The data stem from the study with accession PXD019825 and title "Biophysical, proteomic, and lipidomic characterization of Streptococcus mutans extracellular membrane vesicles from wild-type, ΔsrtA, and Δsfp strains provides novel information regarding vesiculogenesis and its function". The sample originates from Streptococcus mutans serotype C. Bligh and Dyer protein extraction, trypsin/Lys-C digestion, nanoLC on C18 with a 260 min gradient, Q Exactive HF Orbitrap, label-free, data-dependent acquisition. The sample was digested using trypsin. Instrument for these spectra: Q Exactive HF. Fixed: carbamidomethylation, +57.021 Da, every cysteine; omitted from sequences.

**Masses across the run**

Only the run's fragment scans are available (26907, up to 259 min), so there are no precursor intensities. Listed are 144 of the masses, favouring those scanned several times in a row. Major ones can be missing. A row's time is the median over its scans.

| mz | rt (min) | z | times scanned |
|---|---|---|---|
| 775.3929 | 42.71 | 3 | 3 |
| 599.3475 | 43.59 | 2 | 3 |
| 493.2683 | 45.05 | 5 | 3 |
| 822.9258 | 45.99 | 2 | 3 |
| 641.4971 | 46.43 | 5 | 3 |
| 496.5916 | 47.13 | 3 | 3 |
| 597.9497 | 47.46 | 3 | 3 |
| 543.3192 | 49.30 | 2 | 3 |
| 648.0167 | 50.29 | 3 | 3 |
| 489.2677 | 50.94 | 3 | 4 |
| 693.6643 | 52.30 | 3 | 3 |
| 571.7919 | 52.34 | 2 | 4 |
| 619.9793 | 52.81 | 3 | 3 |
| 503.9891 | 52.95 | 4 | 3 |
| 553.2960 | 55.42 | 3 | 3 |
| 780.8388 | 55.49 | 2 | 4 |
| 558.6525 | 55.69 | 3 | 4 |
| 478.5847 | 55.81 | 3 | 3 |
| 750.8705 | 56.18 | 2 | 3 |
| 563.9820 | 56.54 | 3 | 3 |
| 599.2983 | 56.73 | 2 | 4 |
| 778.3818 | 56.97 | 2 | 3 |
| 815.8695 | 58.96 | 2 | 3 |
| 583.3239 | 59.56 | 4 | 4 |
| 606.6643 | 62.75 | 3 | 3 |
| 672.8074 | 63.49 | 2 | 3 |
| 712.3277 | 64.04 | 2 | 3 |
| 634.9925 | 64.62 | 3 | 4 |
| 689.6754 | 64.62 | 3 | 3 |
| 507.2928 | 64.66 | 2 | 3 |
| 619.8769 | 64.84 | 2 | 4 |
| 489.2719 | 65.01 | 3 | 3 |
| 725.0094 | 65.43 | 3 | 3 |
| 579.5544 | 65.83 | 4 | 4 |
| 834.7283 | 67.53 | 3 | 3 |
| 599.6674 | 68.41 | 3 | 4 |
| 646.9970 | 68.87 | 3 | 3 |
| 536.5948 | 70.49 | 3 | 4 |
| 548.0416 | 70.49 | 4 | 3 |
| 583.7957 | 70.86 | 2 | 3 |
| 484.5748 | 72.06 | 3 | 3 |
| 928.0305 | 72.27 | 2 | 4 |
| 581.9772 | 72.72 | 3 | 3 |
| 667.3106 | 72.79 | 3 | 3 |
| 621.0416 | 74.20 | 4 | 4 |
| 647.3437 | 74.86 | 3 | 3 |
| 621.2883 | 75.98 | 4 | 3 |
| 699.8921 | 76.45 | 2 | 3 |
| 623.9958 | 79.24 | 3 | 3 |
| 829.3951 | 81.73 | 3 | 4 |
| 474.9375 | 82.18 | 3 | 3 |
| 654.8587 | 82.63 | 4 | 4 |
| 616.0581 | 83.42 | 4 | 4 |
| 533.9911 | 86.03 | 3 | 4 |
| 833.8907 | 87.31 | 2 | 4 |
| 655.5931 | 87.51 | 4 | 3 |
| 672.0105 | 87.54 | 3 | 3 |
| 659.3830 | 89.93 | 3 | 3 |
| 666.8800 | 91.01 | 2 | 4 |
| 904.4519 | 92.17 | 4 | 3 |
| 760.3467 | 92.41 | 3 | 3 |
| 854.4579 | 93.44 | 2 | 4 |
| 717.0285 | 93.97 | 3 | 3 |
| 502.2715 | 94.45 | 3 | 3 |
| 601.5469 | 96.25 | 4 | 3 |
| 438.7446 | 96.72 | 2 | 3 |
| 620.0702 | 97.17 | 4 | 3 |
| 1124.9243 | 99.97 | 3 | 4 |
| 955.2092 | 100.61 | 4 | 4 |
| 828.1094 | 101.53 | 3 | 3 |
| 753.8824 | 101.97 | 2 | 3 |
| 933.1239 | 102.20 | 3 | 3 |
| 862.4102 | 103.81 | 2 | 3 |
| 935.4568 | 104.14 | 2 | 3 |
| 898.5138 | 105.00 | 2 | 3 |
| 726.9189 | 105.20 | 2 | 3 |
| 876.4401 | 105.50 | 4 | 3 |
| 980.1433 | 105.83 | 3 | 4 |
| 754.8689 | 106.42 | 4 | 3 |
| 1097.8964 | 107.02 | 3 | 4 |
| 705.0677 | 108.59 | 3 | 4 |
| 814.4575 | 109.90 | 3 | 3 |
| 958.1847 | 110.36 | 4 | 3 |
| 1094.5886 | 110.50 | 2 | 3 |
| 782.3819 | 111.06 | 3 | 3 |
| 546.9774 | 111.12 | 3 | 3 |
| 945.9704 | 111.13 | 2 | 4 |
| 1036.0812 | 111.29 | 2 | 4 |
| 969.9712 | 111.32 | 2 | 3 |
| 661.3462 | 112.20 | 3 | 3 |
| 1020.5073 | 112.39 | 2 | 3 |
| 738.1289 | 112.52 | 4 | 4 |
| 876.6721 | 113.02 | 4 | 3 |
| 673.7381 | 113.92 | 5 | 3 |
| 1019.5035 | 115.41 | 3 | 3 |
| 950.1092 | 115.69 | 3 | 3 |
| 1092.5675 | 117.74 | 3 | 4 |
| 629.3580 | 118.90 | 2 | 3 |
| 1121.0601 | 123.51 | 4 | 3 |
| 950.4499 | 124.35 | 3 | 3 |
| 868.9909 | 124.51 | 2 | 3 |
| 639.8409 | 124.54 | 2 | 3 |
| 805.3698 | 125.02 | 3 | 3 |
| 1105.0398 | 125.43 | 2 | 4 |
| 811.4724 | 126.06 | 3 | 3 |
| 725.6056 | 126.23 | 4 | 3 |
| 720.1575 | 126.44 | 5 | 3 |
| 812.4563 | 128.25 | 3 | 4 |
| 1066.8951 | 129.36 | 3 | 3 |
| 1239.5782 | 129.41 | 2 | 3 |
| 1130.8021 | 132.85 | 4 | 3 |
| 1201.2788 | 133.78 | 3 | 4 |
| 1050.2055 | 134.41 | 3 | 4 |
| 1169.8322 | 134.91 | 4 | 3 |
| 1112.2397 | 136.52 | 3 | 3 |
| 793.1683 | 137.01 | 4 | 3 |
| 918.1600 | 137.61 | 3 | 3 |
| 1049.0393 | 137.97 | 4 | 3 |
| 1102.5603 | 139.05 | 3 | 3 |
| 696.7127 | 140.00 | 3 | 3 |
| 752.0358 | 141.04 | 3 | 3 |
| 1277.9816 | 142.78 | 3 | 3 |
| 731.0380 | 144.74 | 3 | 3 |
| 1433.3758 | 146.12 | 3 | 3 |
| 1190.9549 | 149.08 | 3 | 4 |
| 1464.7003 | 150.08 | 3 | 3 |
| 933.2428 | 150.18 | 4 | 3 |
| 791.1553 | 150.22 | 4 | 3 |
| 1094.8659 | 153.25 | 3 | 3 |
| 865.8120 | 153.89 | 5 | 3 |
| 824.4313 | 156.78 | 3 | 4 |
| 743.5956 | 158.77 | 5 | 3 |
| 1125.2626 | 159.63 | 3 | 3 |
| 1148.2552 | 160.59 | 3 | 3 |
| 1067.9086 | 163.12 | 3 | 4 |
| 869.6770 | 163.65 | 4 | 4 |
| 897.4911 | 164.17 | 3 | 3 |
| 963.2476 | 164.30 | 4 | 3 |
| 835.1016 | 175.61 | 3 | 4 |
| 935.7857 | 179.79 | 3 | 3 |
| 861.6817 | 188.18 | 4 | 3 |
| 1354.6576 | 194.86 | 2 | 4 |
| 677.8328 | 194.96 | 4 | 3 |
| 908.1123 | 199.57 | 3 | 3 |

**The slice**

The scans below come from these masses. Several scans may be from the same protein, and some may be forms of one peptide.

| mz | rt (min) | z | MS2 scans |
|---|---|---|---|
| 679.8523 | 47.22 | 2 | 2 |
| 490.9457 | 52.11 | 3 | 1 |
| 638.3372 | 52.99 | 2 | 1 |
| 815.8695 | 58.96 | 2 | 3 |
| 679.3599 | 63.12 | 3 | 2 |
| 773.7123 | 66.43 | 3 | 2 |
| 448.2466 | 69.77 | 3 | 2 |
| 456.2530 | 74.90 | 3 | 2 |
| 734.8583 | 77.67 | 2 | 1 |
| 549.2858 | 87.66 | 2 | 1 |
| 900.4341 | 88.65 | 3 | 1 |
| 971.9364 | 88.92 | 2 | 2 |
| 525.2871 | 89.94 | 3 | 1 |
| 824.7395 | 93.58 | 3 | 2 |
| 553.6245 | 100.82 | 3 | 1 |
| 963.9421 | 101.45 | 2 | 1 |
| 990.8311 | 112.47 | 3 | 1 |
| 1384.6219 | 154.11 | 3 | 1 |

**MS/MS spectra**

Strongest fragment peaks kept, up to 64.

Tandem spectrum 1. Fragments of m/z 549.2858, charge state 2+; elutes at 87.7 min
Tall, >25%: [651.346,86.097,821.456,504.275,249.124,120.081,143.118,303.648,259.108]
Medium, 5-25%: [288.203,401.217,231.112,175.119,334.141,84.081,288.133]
ID: EFGIFSELR
ID confidence: 0.99
Next best: nothing close
Source protein: GMP synthase [glutamine-hydrolyzing] (guaA, Q8DU81)
Annotated peaks: 86.097 imm(L/I), 120.081 imm(F), 175.119 y1+, 249.124 a2+, 259.108 b2-H2O+, 288.203 y2+, 334.141 b3+, 504.275 y4+, 651.346 y5+, 821.456 y7+

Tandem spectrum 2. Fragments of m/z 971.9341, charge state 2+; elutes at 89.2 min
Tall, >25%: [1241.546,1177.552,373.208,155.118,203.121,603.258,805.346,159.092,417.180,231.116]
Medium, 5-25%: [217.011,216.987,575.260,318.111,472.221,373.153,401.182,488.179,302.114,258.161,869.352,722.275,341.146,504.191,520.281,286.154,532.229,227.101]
ID: VMADWVPDQM[Oxidation]YAFPEK
ID confidence: 0.90
Next best: nothing close
Source protein: Glucosyltransferase-I (gtfB, P08987)
Annotated peaks: 159.092 imm(W), 203.121 a2+, 227.101 internal PE, 231.116 b2+, 258.161 internal WV-CO, 286.154 internal WV, 302.114 internal DW, 318.111 internal MAD, 341.146 internal PDQ, 373.153 internal ADW, 373.208 y3+, 401.182 internal DWV, 417.180 b4+, 472.221 internal ADWV, 488.179 internal PDQM[Oxidation], 504.191 internal MADW, 520.281 y4+, 603.258 b5+, 1177.552 y10-CH4SO+, 1241.546 y10+

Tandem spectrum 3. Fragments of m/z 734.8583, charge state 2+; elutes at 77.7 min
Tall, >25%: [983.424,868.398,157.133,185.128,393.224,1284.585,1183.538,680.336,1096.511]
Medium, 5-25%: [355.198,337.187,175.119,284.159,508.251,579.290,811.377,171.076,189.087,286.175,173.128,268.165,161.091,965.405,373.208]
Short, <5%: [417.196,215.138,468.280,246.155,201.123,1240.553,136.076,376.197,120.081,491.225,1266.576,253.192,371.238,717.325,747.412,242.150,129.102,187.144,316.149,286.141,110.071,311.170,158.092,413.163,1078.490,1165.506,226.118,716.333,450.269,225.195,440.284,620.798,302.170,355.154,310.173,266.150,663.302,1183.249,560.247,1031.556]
ID: AITSIDGMTADFAR
ID confidence: 0.99
Next best: nothing close
Source protein: GMP synthase [glutamine-hydrolyzing] (guaA, Q8DU81)
Annotated peaks: 120.081 imm(F), 157.133 a2+, 158.092 y1-NH3+, 161.091 internal TS-CO, 171.076 internal TS-H2O, 173.128 internal SI-CO, 175.119 y1+, 185.128 b2+, 187.144 internal IT-CO, 189.087 internal TS, 201.123 internal SI, 215.138 internal IT, 246.155 y2+, 268.165 b3-H2O+, 284.159 internal ITS-H2O, 286.141 internal IDG, 286.175 b3+, 302.170 internal ITS, 316.149 internal SID, 355.198 b4-H2O+, 373.208 b4+, 376.197 y3-NH3+, 393.224 y3+, 417.196 internal TSID, 468.280 b5-H2O+, 491.225 y4-NH3+, 508.251 y4+, 579.290 y5+, 680.336 y6+, 811.377 y7+, 868.398 y8+, 965.405 y9-H2O+, 983.424 y9+, 1078.490 y10-H2O+, 1096.511 y10+, 1183.538 y11+, 1266.576 y12-H2O+, 1284.585 y12+

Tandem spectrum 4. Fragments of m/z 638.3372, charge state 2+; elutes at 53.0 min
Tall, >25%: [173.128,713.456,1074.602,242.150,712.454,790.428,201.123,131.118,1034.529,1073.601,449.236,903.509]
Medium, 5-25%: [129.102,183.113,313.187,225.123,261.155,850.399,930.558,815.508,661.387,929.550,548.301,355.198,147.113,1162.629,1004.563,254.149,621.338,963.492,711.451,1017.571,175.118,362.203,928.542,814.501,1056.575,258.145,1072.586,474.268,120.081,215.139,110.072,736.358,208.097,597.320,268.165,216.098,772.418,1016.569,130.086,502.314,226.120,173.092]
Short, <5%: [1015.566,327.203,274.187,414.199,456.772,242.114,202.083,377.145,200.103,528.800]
ID: LQALNDFNVNK
ID confidence: 0.99
Next best: nothing close
Source protein: DUF1003 domain-containing protein (IGS65_001795, A0AAX1K3G9)
Annotated peaks: 120.081 imm(F), 129.102 y1-H2O+, 130.086 y1-NH3+, 147.113 y1+, 225.123 b2-NH3+, 242.150 b2+, 261.155 y2+, 313.187 b3+, 377.145 internal NDF, 414.199 internal ALND, 474.268 y4+, 621.338 y5+, 736.358 y6+, 850.399 y7+, 963.492 y8+, 1034.529 y9+
Probably mixed in: LSATIELVSSQK (2+, m/z 638.36): 201.123 b2+, 362.203 y3+, 449.236 y4+, 548.301 y5+, 661.387 y6+, 790.428 y7+, 903.509 y8+, 1004.563 y9+, 1162.629 y11+

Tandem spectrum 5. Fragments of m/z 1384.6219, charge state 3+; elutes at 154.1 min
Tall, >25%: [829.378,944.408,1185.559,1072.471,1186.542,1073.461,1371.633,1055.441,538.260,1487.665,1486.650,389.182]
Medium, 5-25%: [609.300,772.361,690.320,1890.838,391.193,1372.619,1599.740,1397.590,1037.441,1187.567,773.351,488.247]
ID: FAEWGVTDFEMAPQYVSSTDGSFLDSVIQN[Deamidated]GYAFTDR
ID confidence: 0.90
Next best: nothing close
Source protein: Glucosyltransferase-I (gtfB, P08987) (or a close relative)
Annotated peaks: 389.182 internal PQY, 391.193 y3+, 488.247 internal PQYV, 538.260 y4+, 609.300 y5+, 690.320 b6+, 772.361 y6+, 773.351 b7-H2O+, 829.378 y7+, 944.408 y8+, 1055.441 y9-NH3+, 1072.471 y9+, 1185.559 y10+, 1371.633 y12+, 1599.740 y14+

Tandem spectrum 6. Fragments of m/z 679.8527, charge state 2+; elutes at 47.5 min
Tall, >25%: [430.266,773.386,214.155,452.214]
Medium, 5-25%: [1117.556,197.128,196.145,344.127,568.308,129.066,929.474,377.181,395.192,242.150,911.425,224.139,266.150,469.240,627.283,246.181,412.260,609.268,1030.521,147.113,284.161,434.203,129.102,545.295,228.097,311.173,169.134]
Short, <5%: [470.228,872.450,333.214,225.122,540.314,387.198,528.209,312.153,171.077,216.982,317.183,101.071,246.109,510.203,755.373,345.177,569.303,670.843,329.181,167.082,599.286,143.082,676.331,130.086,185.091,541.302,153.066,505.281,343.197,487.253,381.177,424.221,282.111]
ID: QISTGVPMDPSVK
ID confidence: 0.99
Next best: nothing close
Source protein: Glucosyltransferase-I (gtfB, P08987) (or a close relative)
Annotated peaks: 101.071 a1+, 129.102 y1-H2O+, 130.086 y1-NH3+, 147.113 y1+, 167.082 internal PS-H2O, 169.134 internal VP-CO, 185.091 internal PS, 197.128 internal VP, 214.155 a2+, 224.139 b2-H2O+, 225.122 b2-NH3+, 228.097 internal STG-H2O, 242.150 b2+, 246.109 internal STG, 246.181 y2+, 266.150 internal PSV-H2O, 284.161 internal PSV, 311.173 b3-H2O+, 312.153 b3-NH3+, 329.181 b3+, 333.214 y3+, 344.127 internal PMD, 345.177 internal STGV, 387.198 y7++, 412.260 y4-H2O+, 430.266 y4+, 469.240 b5-H2O+, 470.228 b5-NH3+, 487.253 b5+, 528.209 internal PMDPS, 545.295 y5+, 568.308 b6-H2O+, 627.283 internal PMDPSV, 670.843 parent-H2O++, 676.331 y6+, 755.373 y7-H2O+, 773.386 y7+, 872.450 y8+, 911.425 b9-H2O+, 929.474 y9+, 1030.521 y10+, 1117.556 y11+

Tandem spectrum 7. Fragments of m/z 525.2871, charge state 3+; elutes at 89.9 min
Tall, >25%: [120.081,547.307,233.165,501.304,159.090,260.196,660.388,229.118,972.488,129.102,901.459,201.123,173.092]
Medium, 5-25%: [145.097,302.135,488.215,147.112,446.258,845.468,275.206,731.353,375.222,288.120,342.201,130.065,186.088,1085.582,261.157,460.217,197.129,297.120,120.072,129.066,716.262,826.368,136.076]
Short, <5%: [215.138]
ID: FLDLLAGIDDPEKK
ID confidence: 0.99
Next best: nothing close
Source protein: GMP synthase [glutamine-hydrolyzing] (guaA, Q8DU81)
Annotated peaks: 120.081 imm(F), 129.102 y1-H2O+, 147.112 y1+, 233.165 a2+, 261.157 b2+, 275.206 y2+, 342.201 internal LDL, 501.304 y4+, 731.353 y6+, 901.459 y8+, 972.488 y9+, 1085.582 y10+
Probably mixed in: TAEWIEGQITADLK (3+, m/z 525.61): 173.092 b2+, 260.196 y2+, 302.135 b3+, 375.222 y3+, 446.258 y4+, 488.215 b4+, 547.307 y5+, 660.388 y6+, 845.468 y8+

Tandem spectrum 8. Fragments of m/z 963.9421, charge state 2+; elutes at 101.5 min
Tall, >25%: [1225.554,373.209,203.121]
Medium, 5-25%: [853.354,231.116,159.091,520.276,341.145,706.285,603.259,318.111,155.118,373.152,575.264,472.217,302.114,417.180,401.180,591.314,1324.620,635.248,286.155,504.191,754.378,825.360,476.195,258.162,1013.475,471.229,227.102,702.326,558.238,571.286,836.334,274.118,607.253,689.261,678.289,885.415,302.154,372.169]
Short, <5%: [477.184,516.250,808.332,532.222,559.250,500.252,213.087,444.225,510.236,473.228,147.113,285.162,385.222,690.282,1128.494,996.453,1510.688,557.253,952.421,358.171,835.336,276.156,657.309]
Against scan 2, this peptide measures about 15.98 Da lighter. Shared peaks include that scan's b2+, b4+, b5+, y3+ and y4+. Moved by the same mass: that scan's y10+ to 1225.554.
ID: VMADWVPDQMYAFPEK
ID confidence: 0.99
Next best: nothing close
Source protein: Glucosyltransferase-I (gtfB, P08987)
Annotated peaks: 147.113 y1+, 159.091 imm(W), 203.121 a2+, 213.087 internal PD, 227.102 internal PE, 231.116 b2+, 258.162 internal WV-CO, 274.118 internal DW-CO, 276.156 y2+, 286.155 internal WV, 302.114 internal DW, 302.154 b3+, 318.111 internal MAD, 341.145 internal PDQ, 373.152 internal ADW, 373.209 y3+, 401.180 internal DWV, 417.180 b4+, 472.217 internal ADWV, 504.191 internal MADW, 520.276 y4+, 575.264 a5+, 591.314 y5+, 603.259 b5+, 635.248 internal PDQMY, 702.326 b6+, 706.285 internal PDQMYA, 754.378 y6+, 885.415 y7+, 996.453 y8-NH3+, 1013.475 y8+, 1128.494 y9+, 1225.554 y10+, 1324.620 y11+, 1510.688 y12+

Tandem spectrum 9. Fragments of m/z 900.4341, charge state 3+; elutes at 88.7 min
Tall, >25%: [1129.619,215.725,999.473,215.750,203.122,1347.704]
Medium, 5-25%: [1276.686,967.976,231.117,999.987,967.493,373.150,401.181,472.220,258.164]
Compared with scan 2, this peptide measures about 756.43 Da heavier. The peaks in common include scan 2's b2+. Moved by the same mass: scan 2's y3+ to 1129.619 (y10+ here), y4+ to 1276.686 (y11+ here).
ID: VMADWVPDQM[Oxidation]YAFPEKEVVTATR
ID confidence: 0.60
Next best: nothing close
Source protein: Glucosyltransferase-I (gtfB, P08987), if the peptide is right
Annotated peaks: 203.122 a2+, 231.117 b2+, 373.150 internal ADW, 401.181 internal DWV, 472.220 internal ADWV, 999.473 y17++, 1129.619 y10+, 1276.686 y11+, 1347.704 y12+

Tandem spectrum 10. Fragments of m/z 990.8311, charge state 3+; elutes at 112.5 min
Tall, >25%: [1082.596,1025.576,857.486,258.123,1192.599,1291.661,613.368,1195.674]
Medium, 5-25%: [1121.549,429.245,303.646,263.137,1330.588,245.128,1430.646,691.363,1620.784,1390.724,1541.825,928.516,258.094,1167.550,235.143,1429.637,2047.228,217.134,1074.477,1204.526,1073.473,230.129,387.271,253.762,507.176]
ID: AWVTNIEDTHYVMGSALGPAPFPEIVR
ID confidence: 0.90
Next best: nothing close
Source protein: Tryptophan synthase beta chain (trpB, Q8DVF3)
Annotated peaks: 217.134 internal PF-CO, 230.129 a2+, 245.128 internal PF, 258.123 b2+, 387.271 y3+, 429.245 y7++, 613.368 y5+, 857.486 y7+, 928.516 y8+, 1025.576 y9+, 1082.596 y10+, 1167.550 b10+, 1195.674 y11+, 1330.588 b11+, 1541.825 y15+
Probably mixed in: VYVTEVVADNFQILESR (2+, m/z 991.52): 263.137 b2+, 691.363 b6+, 1121.549 y9+, 1192.599 y10+, 1291.661 y11+, 1390.724 y12+

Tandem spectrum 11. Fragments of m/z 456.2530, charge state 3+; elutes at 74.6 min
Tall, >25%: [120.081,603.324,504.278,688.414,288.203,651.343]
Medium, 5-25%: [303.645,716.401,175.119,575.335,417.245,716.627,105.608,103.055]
Compared with scan 1, the neutral mass is about 269.18 Da heavier. The peaks in common include scan 1's y1+, y2+, y4+ and y5+. Shifted by that mass: that scan's b3+ to 603.324 (b5+ here).
ID: IREFGIFSELR
ID confidence: 0.99
Next best: nothing close
Source protein: GMP synthase [glutamine-hydrolyzing] (guaA, Q8DU81)
Annotated peaks: 120.081 imm(F), 175.119 y1+, 288.203 y2+, 417.245 y3+, 504.278 y4+, 603.324 b5+, 651.343 y5+, 688.414 a6+, 716.401 b6+

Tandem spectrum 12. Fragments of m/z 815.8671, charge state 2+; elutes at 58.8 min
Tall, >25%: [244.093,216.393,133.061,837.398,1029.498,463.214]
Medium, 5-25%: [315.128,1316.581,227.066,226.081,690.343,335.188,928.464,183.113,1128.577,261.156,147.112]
ID: DQATNTYFNISDNK
ID confidence: 0.99
Next best: nothing close
Source protein: Glucosyltransferase-I (gtfB, P08987)
Annotated peaks: 147.112 y1+, 226.081 b2-H2O+, 227.066 b2-NH3+, 244.093 b2+, 261.156 y2+, 315.128 b3+, 463.214 y4+, 690.343 y6+, 837.398 y7+

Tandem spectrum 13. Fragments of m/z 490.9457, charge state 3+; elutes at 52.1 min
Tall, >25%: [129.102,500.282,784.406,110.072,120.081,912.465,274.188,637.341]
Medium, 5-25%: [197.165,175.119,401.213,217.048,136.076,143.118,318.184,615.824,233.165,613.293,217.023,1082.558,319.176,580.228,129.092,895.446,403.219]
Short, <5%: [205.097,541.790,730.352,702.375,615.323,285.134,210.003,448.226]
ID: KIFGIQFHPEVR
ID confidence: 0.99
Next best: nothing close
Source protein: GMP synthase [glutamine-hydrolyzing] (guaA, Q8DU81)
Annotated peaks: 110.072 imm(H), 120.081 imm(F), 175.119 y1+, 205.097 internal FG, 274.188 y2+, 285.134 internal FH, 319.176 y5++, 448.226 y7-NH3++, 500.282 y4+, 541.790 y9++, 615.323 y10++, 637.341 y5+, 784.406 y6+, 895.446 y7-NH3+, 912.465 y7+, 1082.558 y9+

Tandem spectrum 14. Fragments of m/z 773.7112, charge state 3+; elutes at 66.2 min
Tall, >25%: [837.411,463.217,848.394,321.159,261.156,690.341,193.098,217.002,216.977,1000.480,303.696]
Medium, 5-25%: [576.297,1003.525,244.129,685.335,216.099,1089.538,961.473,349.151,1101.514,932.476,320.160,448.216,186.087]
Compared with scan 12, this peptide measures about 688.39 Da heavier. Shared peaks include that scan's y2+, y4+, y6+ and y7+. Moved by the same mass: scan 12's b2+ to 932.476 (b9+ here), b3+ to 1003.525 (b10+ here).
ID: GAGYVLKDQATNTYFNISDNK
ID confidence: 0.99
Next best: nothing close
Source protein: Glucosyltransferase-I (gtfB, P08987)
Annotated peaks: 186.087 b3+, 216.099 internal TN, 244.129 y2-NH3+, 261.156 y2+, 320.160 internal GYV, 321.159 a4+, 349.151 b4+, 448.216 b5+, 463.217 y4+, 576.297 y5+, 685.335 y12-H2O++, 690.341 y6+, 837.411 y7+, 932.476 b9+, 1000.480 y8+, 1003.525 b10+, 1101.514 y9+

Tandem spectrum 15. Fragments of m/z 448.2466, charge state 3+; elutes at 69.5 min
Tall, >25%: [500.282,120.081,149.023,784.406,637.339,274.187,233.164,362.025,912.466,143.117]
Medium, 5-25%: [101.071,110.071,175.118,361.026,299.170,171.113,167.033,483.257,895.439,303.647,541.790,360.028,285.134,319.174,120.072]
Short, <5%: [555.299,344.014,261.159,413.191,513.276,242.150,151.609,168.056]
Relative to scan 13, the neutral mass is about 128.10 Da lighter. Recurring here: that scan's y1+, y2+, y4+, y5+, y5++, y6+, y7+ and y9++.
ID: IFGIQFHPEVR
ID confidence: 0.99
Next best: nothing close
Source protein: GMP synthase [glutamine-hydrolyzing] (guaA, Q8DU81)
Annotated peaks: 101.071 imm(Q), 110.071 imm(H), 120.081 imm(F), 143.117 internal GI-CO, 171.113 internal GI, 175.118 y1+, 233.164 a2+, 242.150 internal IQ, 261.159 b2+, 274.187 y2+, 285.134 internal FH, 299.170 internal GIQ, 319.174 y5++, 413.191 internal QFH, 483.257 y4-NH3+, 500.282 y4+, 513.276 y8++, 541.790 y9++, 637.339 y5+, 784.406 y6+, 895.439 y7-NH3+, 912.466 y7+

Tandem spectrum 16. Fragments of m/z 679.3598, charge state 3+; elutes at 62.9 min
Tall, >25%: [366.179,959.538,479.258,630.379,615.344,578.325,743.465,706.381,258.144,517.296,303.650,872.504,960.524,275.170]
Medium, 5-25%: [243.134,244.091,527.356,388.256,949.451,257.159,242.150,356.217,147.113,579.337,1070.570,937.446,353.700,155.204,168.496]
ID: LDHIVQQDQSELLEIQK
ID confidence: 0.99
Next best: nothing close
Source protein: DUF1003 domain-containing protein (IGS65_001795, A0AAX1K3G9)
Annotated peaks: 147.113 y1+, 242.150 internal IQ, 243.134 internal EL, 244.091 internal QD, 257.159 y2-H2O+, 258.144 y2-NH3+, 275.170 y2+, 353.700 b6++, 356.217 internal ELL, 366.179 b3+, 388.256 y3+, 479.258 b4+, 517.296 y4+, 578.325 b5+, 630.379 y5+, 706.381 b6+, 743.465 y6+, 872.504 y7+, 959.538 y8+, 1070.570 y9-NH3+

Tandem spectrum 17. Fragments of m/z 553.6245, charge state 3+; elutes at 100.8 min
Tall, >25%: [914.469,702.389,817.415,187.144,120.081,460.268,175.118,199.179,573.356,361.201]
ID: TLGTALGMPDEIVWR
ID confidence: 0.99
Next best: nothing close
Source protein: GMP synthase [glutamine-hydrolyzing] (guaA, Q8DU81)
Annotated peaks: 175.118 y1+, 187.144 a2+, 361.201 y2+, 460.268 y3+, 573.356 y4+, 702.389 y5+, 817.415 y6+, 914.469 y7+

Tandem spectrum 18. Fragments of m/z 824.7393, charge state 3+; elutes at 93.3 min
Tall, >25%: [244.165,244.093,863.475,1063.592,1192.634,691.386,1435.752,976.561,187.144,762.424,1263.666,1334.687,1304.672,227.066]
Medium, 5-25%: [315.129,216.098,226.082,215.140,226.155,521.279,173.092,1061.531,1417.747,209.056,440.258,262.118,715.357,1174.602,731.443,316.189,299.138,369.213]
Compared with scan 12, the neutral mass is about 841.48 Da heavier. The peaks in common include scan 12's b2+ and b3+. Shifted by that mass: that scan's y4+ to 1304.672 (y11+ here).
ID: DQATNTYFNISDNKEINFLPK
ID confidence: 0.90
Next best: nothing close
Source protein: Glucosyltransferase-I (gtfB, P08987)
Annotated peaks: 216.098 a2+, 226.082 b2-H2O+, 226.155 y2-H2O+, 227.066 b2-NH3+, 244.093 b2+, 244.165 y2+, 315.129 b3+, 731.443 y6+, 1304.672 y11+, 1417.747 y12+
Probably mixed in: TITAAESLTAGLFQAR (2+, m/z 825.45): 215.140 b2+, 521.279 y4+, 691.386 y6+, 762.424 y7+, 863.475 y8+, 1063.592 y10+, 1192.634 y11+, 1263.666 y12+, 1435.752 y14+

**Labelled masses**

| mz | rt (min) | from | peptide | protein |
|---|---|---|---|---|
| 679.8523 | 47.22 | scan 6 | QISTGVPMDPSVK | gtfB (or a close relative) |
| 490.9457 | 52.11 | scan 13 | KIFGIQFHPEVR | guaA |
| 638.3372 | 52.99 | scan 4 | LQALNDFNVNK | DUF1003 domain-containing protein (A0AAX1K3G9) |
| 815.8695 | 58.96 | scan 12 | DQATNTYFNISDNK | gtfB |
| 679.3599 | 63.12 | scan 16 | LDHIVQQDQSELLEIQK | DUF1003 domain-containing protein (A0AAX1K3G9) |
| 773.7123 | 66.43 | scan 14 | GAGYVLKDQATNTYFNISDNK | gtfB |
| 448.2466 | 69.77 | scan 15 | IFGIQFHPEVR | guaA |
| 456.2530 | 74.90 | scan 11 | IREFGIFSELR | guaA |
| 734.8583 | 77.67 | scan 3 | AITSIDGMTADFAR | guaA |
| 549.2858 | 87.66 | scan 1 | EFGIFSELR | guaA |
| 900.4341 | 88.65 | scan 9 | VMADWVPDQM[Oxidation]YAFPEKEVVTATR (uncertain) | gtfB, if the peptide is right |
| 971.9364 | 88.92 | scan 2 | VMADWVPDQM[Oxidation]YAFPEK | gtfB |
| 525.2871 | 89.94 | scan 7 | FLDLLAGIDDPEKK | guaA |
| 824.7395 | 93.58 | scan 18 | DQATNTYFNISDNKEINFLPK | gtfB |
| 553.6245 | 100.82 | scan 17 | TLGTALGMPDEIVWR | guaA |
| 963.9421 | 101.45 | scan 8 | VMADWVPDQMYAFPEK | gtfB |
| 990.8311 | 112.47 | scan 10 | AWVTNIEDTHYVMGSALGPAPFPEIVR | trpB |
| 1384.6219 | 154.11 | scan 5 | FAEWGVTDFEMAPQYVSSTDGSFLDSVIQN[Deamidated]GYAFTDR | gtfB (or a close relative) |

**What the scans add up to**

- Scans 1, 3, 7, 11, 13, 15 and 17: 7 peptides of GMP synthase [glutamine-hydrolyzing] (guaA, Q8DU81). These scans cover residues 27-37, 169-180, 289-302, 378-392 and 466-479 of its 517 residues.
- Scans 2, 5, 6, 8, 12, 14 and 18: 6 peptides of Glucosyltransferase-I (gtfB, P08987). These scans cover residues 859-895, 926-941, 1001-1013 and 1031-1058 of its 1476 residues. 2 of the peptides could also come from a close relative. Scan 9 may belong here too.
- Scans 4 and 16: 2 peptides of DUF1003 domain-containing protein (IGS65_001795, A0AAX1K3G9). These scans cover residues 182-192 and 205-221 of its 252 residues.